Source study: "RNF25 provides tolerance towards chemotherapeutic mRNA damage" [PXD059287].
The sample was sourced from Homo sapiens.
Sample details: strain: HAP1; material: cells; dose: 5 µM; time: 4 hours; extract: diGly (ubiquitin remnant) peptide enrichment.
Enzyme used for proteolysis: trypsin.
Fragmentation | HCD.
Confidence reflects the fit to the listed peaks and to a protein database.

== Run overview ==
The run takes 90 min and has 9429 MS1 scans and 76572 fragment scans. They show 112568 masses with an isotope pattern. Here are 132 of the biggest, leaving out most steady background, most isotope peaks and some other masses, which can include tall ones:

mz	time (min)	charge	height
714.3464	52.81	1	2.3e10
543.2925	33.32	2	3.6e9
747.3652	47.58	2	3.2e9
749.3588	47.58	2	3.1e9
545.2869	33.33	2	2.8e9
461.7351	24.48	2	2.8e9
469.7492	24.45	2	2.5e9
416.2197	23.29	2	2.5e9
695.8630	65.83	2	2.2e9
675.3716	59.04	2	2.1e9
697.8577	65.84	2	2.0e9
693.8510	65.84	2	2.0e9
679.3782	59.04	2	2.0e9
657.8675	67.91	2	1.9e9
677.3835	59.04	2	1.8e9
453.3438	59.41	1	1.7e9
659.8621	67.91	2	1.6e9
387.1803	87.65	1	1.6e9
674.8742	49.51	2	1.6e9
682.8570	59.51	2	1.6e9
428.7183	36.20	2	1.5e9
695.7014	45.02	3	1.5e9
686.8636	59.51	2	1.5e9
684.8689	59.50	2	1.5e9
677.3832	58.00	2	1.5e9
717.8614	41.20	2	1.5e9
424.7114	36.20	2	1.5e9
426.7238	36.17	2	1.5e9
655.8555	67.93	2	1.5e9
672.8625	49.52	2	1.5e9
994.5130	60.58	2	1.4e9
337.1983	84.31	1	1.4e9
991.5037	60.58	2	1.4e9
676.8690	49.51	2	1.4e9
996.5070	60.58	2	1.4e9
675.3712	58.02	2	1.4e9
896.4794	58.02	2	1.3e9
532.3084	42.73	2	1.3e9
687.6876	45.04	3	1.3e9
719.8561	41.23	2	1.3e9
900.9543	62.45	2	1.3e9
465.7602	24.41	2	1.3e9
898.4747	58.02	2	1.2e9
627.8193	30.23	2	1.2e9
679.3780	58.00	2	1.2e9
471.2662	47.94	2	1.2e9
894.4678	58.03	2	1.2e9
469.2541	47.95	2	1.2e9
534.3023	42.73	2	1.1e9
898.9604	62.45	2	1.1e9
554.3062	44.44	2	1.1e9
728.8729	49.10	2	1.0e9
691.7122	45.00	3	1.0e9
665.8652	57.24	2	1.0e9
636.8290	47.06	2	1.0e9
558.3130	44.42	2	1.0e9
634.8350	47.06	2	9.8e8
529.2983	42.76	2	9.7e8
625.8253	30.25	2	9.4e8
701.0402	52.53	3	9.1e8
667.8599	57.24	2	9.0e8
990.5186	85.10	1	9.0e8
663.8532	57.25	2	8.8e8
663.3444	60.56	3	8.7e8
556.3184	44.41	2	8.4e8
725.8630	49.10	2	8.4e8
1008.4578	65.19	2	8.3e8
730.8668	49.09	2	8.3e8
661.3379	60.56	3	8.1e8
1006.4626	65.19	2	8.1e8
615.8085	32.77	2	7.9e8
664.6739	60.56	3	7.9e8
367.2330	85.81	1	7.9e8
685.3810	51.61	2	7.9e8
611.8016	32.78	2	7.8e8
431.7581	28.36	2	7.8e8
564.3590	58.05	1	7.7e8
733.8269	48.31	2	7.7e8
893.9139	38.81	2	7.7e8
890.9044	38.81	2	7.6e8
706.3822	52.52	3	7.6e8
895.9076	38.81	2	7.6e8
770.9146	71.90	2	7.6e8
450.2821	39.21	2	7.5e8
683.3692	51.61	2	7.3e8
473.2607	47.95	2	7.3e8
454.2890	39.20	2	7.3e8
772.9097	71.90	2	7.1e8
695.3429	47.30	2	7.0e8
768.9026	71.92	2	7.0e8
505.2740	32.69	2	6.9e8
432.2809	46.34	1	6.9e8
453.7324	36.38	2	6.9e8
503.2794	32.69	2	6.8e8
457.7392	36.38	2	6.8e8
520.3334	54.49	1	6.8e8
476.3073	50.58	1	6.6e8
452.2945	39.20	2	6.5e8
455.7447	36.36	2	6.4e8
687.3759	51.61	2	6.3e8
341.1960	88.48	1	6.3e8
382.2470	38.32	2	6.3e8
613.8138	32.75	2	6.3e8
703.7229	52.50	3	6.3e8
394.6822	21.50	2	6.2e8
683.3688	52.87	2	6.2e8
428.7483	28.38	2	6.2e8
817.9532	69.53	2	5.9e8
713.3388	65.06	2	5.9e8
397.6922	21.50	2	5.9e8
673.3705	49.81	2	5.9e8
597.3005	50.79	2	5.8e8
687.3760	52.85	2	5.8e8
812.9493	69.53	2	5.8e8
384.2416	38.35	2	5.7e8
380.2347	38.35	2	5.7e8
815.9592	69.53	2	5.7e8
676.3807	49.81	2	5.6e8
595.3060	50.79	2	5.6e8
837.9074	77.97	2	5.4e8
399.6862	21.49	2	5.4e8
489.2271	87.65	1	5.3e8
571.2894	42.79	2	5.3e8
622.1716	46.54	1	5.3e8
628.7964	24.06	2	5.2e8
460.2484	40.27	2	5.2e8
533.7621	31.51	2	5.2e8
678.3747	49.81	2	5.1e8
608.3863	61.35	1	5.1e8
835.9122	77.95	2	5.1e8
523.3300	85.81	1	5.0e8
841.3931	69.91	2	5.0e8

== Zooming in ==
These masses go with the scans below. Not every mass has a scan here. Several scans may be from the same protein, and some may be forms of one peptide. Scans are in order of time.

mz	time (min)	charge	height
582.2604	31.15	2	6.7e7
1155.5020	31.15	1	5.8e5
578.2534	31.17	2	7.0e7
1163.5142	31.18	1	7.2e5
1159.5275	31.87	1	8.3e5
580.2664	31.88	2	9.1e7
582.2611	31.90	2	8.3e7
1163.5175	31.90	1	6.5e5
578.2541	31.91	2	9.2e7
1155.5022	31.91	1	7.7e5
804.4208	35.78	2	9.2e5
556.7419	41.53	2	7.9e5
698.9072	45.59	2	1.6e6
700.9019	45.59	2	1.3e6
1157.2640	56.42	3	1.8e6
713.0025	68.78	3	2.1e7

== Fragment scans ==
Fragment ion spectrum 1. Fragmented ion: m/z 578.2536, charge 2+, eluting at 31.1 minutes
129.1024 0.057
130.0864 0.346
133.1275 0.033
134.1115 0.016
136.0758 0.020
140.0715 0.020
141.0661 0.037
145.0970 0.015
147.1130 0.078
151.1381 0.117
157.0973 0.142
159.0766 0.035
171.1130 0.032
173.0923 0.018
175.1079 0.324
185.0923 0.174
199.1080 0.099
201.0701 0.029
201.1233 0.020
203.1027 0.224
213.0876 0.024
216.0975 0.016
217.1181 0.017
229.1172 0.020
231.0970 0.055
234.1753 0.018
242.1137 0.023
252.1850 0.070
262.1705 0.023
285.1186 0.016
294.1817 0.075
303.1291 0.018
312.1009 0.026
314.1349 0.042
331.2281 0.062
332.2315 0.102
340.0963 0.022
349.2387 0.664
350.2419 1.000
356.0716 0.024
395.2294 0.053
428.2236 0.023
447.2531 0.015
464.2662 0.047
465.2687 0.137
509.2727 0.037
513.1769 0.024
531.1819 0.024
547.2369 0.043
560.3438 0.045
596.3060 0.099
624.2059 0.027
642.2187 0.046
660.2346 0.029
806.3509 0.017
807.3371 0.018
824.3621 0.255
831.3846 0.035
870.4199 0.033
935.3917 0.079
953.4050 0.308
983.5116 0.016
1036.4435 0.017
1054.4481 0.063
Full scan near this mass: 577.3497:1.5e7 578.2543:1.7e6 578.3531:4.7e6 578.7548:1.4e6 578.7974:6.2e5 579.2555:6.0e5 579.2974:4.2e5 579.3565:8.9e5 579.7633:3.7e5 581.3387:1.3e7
Best match: TTEC[+125.0477]SNTFK 90%
Protein: WD40 repeat-containing protein SMU1 (SMU1, Q2TAY7)
Ion assignments:
129.1024: y1-H2O
130.0864: y1-NH3
147.1130: y1
175.1079: a2
185.0923: b2-H2O
203.1027: b2
285.1186: int. SNT-H2O
294.1817: y2
303.1291: int. SNT
314.1349: b3-H2O
395.2294: y3
509.2727: y4
596.3060: y5
806.3509: y6-H2O
807.3371: y6-NH3
824.3621: y6
935.3917: y7-H2O
953.4050: y7
1036.4435: y8-H2O
1054.4481: y8

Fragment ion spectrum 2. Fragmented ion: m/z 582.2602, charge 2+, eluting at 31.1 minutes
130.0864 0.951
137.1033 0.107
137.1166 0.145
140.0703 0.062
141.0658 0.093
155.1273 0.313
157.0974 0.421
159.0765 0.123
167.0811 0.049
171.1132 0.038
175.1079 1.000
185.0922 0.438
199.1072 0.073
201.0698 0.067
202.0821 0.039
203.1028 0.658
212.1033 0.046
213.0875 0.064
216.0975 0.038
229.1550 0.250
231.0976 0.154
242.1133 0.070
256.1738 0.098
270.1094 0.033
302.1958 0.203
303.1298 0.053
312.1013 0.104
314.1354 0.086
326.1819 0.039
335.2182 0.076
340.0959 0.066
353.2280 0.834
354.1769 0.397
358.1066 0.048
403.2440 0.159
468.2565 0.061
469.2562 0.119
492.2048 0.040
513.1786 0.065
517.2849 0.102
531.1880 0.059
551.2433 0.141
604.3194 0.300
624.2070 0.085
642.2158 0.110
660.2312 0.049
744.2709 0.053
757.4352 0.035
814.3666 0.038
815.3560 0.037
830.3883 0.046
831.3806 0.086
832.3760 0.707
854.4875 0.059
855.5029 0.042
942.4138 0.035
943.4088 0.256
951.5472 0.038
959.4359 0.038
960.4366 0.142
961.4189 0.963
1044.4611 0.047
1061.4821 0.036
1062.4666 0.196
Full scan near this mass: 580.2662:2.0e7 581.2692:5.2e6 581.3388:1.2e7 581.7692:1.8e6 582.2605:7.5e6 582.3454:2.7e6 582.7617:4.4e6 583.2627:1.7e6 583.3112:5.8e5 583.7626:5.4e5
Relative to scan 1, this peptide measures about 8.01 Da heavier. Recurring here: scan 1's b2. Moved by the same mass: that scan's y1 to 155.1273, y2 to 302.1958, y3 to 403.2440, y4 to 517.2849, y5 to 604.3194.
Best match: TTEC[+125.0477]SNTFK[+8.0142] 90%
Protein: WD40 repeat-containing protein SMU1 (SMU1, Q2TAY7)
Ion assignments:
137.1166: y1-H2O
155.1273: y1
175.1079: a2
185.0922: b2-H2O
202.0821: int. SN
203.1028: b2
213.0875: int. TE-H2O
216.0975: int. NT
231.0976: int. TE
302.1958: y2
303.1298: int. SNT
314.1354: b3-H2O
340.0959: int. EC[+125.0477]-H2O
358.1066: int. EC[+125.0477]
403.2440: y3
517.2849: y4
531.1880: int. C[+125.0477]SNT
604.3194: y5
814.3666: y6-H2O
815.3560: y6-NH3
832.3760: y6
943.4088: y7-H2O
961.4189: y7
1044.4611: y8-H2O
1062.4666: y8

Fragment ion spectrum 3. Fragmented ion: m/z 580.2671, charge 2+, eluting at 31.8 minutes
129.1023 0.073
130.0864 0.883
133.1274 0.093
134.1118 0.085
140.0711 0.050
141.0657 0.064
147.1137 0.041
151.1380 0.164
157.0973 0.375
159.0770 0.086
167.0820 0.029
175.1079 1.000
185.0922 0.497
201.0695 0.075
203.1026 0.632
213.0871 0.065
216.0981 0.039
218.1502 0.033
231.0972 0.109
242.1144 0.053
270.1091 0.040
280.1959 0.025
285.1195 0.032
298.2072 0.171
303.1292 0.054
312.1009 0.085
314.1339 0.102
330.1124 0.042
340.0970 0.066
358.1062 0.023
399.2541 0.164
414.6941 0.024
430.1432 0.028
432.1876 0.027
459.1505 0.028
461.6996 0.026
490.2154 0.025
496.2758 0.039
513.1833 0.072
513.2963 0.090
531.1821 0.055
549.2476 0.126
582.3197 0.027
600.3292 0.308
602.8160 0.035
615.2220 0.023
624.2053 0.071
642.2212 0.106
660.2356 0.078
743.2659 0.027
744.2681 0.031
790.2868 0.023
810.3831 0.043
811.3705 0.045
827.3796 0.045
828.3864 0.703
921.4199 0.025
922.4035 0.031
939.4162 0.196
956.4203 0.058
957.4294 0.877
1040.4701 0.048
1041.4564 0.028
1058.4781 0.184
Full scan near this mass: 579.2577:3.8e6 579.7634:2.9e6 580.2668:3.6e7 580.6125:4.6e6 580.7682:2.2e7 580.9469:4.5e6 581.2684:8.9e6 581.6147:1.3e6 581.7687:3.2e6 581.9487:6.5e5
Relative to scan 1, the neutral mass is about 4.03 Da heavier. Recurring here: scan 1's b2. Moved by the same mass: that scan's y1 to 151.1380, y2 to 298.2072, y3 to 399.2541, y4 to 513.2963, y5 to 600.3292.
Best match: TTEC[+125.0477]SNTFK[+4.0251] 90%
Protein: WD40 repeat-containing protein SMU1 (SMU1, Q2TAY7)
Ion assignments:
133.1274: y1-H2O
134.1118: y1-NH3
151.1380: y1
175.1079: a2
185.0922: b2-H2O
203.1026: b2
213.0871: int. TE-H2O
216.0981: int. NT
231.0972: int. TE
280.1959: y2-H2O
285.1195: int. SNT-H2O
298.2072: y2
303.1292: int. SNT
314.1339: b3-H2O
330.1124: int. EC[+125.0477]-CO
340.0970: int. EC[+125.0477]-H2O
358.1062: int. EC[+125.0477]
399.2541: y3
414.6941: y6++
496.2758: y4-NH3
513.2963: y4
582.3197: y5-H2O
600.3292: y5
743.2659: b6-H2O
810.3831: y6-H2O
828.3864: y6
939.4162: y7-H2O
957.4294: y7
1040.4701: y8-H2O
1041.4564: y8-NH3
1058.4781: y8

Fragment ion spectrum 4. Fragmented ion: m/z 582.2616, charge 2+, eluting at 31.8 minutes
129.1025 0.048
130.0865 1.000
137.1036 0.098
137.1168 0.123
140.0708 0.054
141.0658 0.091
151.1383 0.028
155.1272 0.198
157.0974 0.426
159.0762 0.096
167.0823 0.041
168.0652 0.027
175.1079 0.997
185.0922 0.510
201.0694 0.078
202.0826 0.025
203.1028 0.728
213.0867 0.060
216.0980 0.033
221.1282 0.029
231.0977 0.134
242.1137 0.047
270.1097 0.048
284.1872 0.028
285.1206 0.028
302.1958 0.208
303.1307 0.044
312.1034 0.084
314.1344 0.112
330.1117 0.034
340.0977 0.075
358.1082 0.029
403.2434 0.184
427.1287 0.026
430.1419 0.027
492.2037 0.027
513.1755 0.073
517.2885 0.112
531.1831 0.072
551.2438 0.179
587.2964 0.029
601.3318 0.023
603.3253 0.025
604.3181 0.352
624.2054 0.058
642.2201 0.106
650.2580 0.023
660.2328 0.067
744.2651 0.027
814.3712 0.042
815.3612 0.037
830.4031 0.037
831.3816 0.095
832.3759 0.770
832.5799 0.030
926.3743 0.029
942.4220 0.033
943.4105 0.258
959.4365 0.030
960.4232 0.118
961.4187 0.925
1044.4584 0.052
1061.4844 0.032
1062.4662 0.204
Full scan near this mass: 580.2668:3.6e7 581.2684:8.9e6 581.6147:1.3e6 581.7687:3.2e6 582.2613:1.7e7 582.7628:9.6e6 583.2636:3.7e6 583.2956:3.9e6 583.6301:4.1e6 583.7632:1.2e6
Same precursor as scan 2. Recurring here: that scan's y1, y2, y3, y4, y5, y6, y7 and y8.
Best match: TTEC[+125.0477]SNTFK[+8.0142] 90%
Protein: WD40 repeat-containing protein SMU1 (SMU1, Q2TAY7)
Ion assignments:
137.1168: y1-H2O
155.1272: y1
175.1079: a2
185.0922: b2-H2O
202.0826: int. SN
203.1028: b2
213.0867: int. TE-H2O
216.0980: int. NT
231.0977: int. TE
284.1872: y2-H2O
285.1206: int. SNT-H2O
302.1958: y2
303.1307: int. SNT
314.1344: b3-H2O
330.1117: int. EC[+125.0477]-CO
340.0977: int. EC[+125.0477]-H2O
358.1082: int. EC[+125.0477]
403.2434: y3
430.1419: int. C[+125.0477]SN
517.2885: y4
587.2964: y5-NH3
604.3181: y5
814.3712: y6-H2O
832.3759: y6
943.4105: y7-H2O
961.4187: y7
1044.4584: y8-H2O
1062.4662: y8

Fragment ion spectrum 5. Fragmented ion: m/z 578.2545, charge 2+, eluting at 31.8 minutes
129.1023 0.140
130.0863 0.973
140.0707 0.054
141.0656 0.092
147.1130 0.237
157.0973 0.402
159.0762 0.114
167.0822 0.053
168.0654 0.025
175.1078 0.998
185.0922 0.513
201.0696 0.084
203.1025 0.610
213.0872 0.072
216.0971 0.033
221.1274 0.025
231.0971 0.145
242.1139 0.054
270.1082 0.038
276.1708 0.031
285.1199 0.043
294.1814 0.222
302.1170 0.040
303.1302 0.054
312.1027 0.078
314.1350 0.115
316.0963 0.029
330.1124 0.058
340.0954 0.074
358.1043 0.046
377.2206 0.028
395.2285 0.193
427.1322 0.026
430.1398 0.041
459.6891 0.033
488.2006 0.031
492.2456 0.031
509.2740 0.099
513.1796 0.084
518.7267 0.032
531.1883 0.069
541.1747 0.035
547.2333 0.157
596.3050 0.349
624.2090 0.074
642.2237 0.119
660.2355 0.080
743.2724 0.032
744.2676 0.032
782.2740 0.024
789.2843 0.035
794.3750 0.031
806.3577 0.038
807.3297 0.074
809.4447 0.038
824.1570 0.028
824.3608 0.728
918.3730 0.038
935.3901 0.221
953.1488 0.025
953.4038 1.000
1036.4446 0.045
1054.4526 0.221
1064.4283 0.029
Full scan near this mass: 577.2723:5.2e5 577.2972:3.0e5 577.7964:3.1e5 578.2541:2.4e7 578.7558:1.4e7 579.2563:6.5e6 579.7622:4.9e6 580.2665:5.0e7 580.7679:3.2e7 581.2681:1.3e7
Same precursor as scan 1. Shared peaks include that scan's y1, y2, y3, y4, y5, y6, y7 and y8.
Best match: TTEC[+125.0477]SNTFK 90%
Protein: WD40 repeat-containing protein SMU1 (SMU1, Q2TAY7)
Ion assignments:
129.1023: y1-H2O
130.0863: y1-NH3
147.1130: y1
175.1078: a2
185.0922: b2-H2O
203.1025: b2
213.0872: int. TE-H2O
216.0971: int. NT
231.0971: int. TE
276.1708: y2-H2O
285.1199: int. SNT-H2O
294.1814: y2
303.1302: int. SNT
314.1350: b3-H2O
316.0963: int. C[+125.0477]S
330.1124: int. EC[+125.0477]-CO
340.0954: int. EC[+125.0477]-H2O
358.1043: int. EC[+125.0477]
377.2206: y3-H2O
395.2285: y3
430.1398: int. C[+125.0477]SN
492.2456: y4-NH3
509.2740: y4
518.7267: y8-H2O++
531.1883: int. C[+125.0477]SNT
596.3050: y5
743.2724: b6-H2O
806.3577: y6-H2O
807.3297: y6-NH3
824.3608: y6
935.3901: y7-H2O
953.4038: y7
1036.4446: y8-H2O
1054.4526: y8

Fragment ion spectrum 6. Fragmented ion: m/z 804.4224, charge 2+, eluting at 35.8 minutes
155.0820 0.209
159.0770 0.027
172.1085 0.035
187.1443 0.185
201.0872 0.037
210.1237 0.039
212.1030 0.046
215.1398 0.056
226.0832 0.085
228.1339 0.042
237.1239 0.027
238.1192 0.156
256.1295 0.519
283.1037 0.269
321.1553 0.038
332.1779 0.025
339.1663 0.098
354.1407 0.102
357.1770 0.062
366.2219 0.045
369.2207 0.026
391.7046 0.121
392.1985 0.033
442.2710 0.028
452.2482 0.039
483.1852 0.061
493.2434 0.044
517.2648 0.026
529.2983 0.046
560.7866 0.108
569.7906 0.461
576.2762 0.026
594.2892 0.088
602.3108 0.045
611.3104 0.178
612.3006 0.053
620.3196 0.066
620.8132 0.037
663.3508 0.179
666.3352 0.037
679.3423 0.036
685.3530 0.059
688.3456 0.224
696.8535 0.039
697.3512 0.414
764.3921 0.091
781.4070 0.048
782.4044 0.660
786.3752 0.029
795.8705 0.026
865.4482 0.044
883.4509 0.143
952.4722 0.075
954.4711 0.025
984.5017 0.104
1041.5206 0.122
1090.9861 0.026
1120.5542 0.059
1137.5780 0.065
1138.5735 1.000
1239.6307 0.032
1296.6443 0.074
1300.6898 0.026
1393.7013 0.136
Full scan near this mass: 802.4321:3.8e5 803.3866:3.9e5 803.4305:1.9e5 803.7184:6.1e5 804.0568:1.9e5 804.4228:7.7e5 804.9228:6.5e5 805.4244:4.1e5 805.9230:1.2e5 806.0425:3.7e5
Best match: TLPGTPGTTPPAASSSR[Label:13C(6)15N(4)] 99%
Protein: Dystrophia myotonica WD repeat-containing protein (DMWD, Q09019)
Ion assignments:
155.0820: int. PG
159.0770: int. GT
187.1443: a2
215.1398: b2
238.1192: int. PGT-H2O
256.1295: int. PGT
357.1770: int. TPGT
391.7046: y8++
452.2482: b5-H2O
517.2648: y5
560.7866: y12-H2O++
569.7906: y12++
611.3104: y13-H2O++
620.3196: y13++
685.3530: y7
688.3456: y15-H2O++
697.3512: y15++
764.3921: y8-H2O
782.4044: y8
865.4482: y9-H2O
883.4509: y9
984.5017: y10
1041.5206: y11
1120.5542: y12-H2O
1138.5735: y12
1239.6307: y13
1296.6443: y14
1393.7013: y15

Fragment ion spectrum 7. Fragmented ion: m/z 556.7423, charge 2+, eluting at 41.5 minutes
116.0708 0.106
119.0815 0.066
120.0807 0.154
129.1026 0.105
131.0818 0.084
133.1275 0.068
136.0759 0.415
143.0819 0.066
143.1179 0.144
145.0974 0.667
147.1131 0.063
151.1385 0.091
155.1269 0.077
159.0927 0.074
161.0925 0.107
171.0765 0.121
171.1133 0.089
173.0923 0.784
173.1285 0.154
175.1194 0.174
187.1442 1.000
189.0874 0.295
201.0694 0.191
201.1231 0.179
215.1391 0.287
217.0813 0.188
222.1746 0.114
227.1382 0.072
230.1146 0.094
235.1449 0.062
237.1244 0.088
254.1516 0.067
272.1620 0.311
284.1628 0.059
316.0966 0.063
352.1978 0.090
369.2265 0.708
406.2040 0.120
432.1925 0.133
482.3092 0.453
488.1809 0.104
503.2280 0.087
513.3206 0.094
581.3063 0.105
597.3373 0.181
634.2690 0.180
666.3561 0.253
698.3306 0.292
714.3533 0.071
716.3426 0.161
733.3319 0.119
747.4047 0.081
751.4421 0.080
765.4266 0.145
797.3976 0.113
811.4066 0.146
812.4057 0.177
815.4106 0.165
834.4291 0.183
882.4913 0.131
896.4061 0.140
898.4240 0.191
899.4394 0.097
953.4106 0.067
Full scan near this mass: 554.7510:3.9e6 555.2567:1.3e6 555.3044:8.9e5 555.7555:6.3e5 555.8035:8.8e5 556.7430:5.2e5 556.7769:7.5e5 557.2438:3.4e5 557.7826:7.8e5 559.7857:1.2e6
Best match: SEYVMAC[+125.0477]GK 90%
Protein: Microprocessor complex subunit DGCR8 (DGCR8, Q8WYQ5)
Ion assignments:
129.1026: y1-H2O
136.0759: imm. Y
147.1131: y1
189.0874: a2
217.0813: b2
432.1925: y3
503.2280: y4
634.2690: y5
733.3319: y6
896.4061: y7

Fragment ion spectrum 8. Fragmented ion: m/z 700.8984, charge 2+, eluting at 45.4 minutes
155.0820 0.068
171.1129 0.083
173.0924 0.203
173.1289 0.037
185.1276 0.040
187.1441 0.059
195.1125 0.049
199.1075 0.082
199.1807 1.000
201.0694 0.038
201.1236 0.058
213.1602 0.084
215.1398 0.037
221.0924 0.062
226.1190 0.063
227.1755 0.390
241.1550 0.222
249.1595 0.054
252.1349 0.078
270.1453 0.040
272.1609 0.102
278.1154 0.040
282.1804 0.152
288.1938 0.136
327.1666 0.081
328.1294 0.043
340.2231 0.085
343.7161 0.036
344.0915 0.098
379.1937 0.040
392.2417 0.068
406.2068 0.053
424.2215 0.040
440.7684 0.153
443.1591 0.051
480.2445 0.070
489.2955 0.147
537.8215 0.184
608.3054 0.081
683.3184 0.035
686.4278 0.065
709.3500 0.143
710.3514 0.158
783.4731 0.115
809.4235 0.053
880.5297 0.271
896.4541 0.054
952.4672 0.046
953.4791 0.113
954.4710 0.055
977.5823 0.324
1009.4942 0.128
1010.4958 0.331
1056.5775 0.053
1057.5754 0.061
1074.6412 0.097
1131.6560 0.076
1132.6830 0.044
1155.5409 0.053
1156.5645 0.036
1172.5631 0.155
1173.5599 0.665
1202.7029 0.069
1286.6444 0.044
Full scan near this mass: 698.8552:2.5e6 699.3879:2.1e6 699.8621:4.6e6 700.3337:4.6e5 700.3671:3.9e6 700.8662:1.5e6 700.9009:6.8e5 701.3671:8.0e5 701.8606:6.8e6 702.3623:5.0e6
Best match: TPAGPPPPPPPPLR[Label:13C(6)15N(4)] 99%
Protein: WAS/WASL-interacting protein family member 2 (WIPF2, Q8TF74)
Ion assignments:
171.1129: a2
185.1276: y1
199.1075: b2
226.1190: int. PAG
252.1349: b3-H2O
270.1453: b3
327.1666: b4
392.2417: y7++
406.2068: b5-H2O
424.2215: b5
440.7684: y8++
489.2955: y9++
537.8215: y10++
686.4278: y6
783.4731: y7
880.5297: y8
977.5823: y9
1074.6412: y10
1131.6560: y11
1202.7029: y12

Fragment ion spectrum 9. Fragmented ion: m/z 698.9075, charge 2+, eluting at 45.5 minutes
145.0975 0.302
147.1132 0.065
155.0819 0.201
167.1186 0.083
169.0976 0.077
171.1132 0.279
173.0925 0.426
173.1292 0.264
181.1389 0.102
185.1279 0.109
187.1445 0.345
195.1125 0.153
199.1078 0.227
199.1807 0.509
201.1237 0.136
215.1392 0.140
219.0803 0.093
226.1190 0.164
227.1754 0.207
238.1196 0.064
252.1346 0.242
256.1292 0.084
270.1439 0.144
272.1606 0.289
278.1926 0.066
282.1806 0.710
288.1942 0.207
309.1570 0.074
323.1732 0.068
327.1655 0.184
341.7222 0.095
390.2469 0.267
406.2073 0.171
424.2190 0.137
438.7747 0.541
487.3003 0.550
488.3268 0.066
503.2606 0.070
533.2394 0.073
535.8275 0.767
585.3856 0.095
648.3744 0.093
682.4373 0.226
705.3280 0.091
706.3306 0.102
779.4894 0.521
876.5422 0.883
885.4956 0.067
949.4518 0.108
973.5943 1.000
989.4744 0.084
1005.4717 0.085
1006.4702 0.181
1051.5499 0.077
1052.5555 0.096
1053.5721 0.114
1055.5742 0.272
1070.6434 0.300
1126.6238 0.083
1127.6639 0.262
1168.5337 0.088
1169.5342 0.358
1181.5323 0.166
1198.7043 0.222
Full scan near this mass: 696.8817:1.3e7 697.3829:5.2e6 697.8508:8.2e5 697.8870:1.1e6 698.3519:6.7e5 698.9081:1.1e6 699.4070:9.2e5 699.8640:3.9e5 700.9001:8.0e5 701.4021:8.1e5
Relative to scan 8, the neutral mass is about 3.98 Da lighter. Recurring here: scan 8's b2, b3, b4 and b5. Moved by the same mass, divided by the ion's charge: scan 8's y6 to 682.4373, y7 to 779.4894, y7++ to 390.2469, y8 to 876.5422, y8++ to 438.7747.
Best match: TPAGPPPPPPPPLR[Label:13C(6)] 99%
Protein: WAS/WASL-interacting protein family member 2 (WIPF2, Q8TF74)
Ion assignments:
155.0819: int. GP
167.1186: int. PP-CO
169.0976: int. PA
171.1132: a2
181.1389: y1
195.1125: int. PP
199.1078: b2
226.1190: int. PAG
252.1346: b3-H2O
270.1439: b3
309.1570: b4-H2O
323.1732: int. PAGP
327.1655: b4
390.2469: y7++
406.2073: b5-H2O
424.2190: b5
438.7747: y8++
487.3003: y9++
488.3268: y4
503.2606: b6-H2O
535.8275: y10++
585.3856: y5
648.3744: y13++
682.4373: y6
779.4894: y7
876.5422: y8
973.5943: y9
1070.6434: y10
1127.6639: y11
1198.7043: y12

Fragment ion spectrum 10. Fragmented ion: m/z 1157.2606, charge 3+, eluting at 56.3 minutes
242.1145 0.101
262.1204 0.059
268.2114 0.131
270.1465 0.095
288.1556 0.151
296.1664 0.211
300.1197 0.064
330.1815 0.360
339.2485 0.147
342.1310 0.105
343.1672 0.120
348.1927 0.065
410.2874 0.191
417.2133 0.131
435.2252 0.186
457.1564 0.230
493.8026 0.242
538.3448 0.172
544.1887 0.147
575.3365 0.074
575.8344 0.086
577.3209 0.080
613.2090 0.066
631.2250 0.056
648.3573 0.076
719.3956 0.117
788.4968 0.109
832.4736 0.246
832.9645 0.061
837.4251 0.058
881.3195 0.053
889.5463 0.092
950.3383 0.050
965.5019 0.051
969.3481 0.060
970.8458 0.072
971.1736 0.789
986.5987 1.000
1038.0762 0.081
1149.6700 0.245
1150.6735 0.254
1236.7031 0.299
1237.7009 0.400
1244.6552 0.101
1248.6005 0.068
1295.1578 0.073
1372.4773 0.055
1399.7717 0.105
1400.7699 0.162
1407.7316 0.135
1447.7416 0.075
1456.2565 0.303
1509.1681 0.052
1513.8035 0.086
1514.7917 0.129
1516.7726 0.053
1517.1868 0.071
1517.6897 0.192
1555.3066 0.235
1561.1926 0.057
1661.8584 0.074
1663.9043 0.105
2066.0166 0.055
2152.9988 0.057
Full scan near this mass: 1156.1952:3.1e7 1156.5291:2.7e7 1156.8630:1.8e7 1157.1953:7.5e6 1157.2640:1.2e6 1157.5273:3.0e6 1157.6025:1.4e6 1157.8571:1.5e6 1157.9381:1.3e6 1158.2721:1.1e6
Best match: unknown

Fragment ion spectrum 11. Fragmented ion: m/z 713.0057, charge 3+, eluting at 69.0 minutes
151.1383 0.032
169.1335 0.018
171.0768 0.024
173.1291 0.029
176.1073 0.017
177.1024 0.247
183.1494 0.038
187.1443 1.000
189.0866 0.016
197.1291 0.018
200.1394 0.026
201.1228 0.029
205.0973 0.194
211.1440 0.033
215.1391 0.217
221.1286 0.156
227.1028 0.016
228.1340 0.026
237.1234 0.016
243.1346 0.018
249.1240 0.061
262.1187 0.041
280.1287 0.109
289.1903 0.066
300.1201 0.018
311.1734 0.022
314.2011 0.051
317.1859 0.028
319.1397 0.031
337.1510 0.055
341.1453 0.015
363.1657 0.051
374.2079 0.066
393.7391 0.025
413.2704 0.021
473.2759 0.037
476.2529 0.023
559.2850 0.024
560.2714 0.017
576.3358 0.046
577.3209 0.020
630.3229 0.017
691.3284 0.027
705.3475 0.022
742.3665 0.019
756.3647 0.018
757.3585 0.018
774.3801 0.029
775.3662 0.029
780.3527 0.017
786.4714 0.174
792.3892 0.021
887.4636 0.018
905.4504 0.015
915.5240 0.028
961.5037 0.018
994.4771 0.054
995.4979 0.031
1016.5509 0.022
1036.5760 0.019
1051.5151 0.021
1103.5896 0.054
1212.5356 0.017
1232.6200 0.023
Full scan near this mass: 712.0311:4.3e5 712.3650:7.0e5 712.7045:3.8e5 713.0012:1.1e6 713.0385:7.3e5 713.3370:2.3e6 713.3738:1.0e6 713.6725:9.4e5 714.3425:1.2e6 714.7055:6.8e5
Best match: no reliable match

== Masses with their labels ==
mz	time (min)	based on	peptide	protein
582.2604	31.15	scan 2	TTEC[+125.0477]SNTFK[+8.0142]	SMU1
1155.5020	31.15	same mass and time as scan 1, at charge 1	TTEC[+125.0477]SNTFK	SMU1
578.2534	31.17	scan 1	TTEC[+125.0477]SNTFK	SMU1
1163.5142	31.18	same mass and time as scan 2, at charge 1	TTEC[+125.0477]SNTFK[+8.0142]	SMU1
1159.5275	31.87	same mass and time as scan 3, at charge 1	TTEC[+125.0477]SNTFK[+4.0251]	SMU1
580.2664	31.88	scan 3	TTEC[+125.0477]SNTFK[+4.0251]	SMU1
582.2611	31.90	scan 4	TTEC[+125.0477]SNTFK[+8.0142]	SMU1
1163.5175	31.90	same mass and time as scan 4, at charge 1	TTEC[+125.0477]SNTFK[+8.0142]	SMU1
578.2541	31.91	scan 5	TTEC[+125.0477]SNTFK	SMU1
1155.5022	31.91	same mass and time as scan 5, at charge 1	TTEC[+125.0477]SNTFK	SMU1
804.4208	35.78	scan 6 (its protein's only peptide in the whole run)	TLPGTPGTTPPAASSSR[Label:13C(6)15N(4)]	DMWD (rests on one peptide)
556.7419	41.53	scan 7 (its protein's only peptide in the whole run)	SEYVMAC[+125.0477]GK	DGCR8 (rests on one peptide)
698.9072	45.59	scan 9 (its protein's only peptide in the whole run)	TPAGPPPPPPPPLR[Label:13C(6)]	WIPF2 (rests on one peptide)
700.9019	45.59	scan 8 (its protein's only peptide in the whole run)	TPAGPPPPPPPPLR[Label:13C(6)15N(4)]	WIPF2 (rests on one peptide)
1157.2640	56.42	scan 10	no label	-
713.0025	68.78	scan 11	no label	-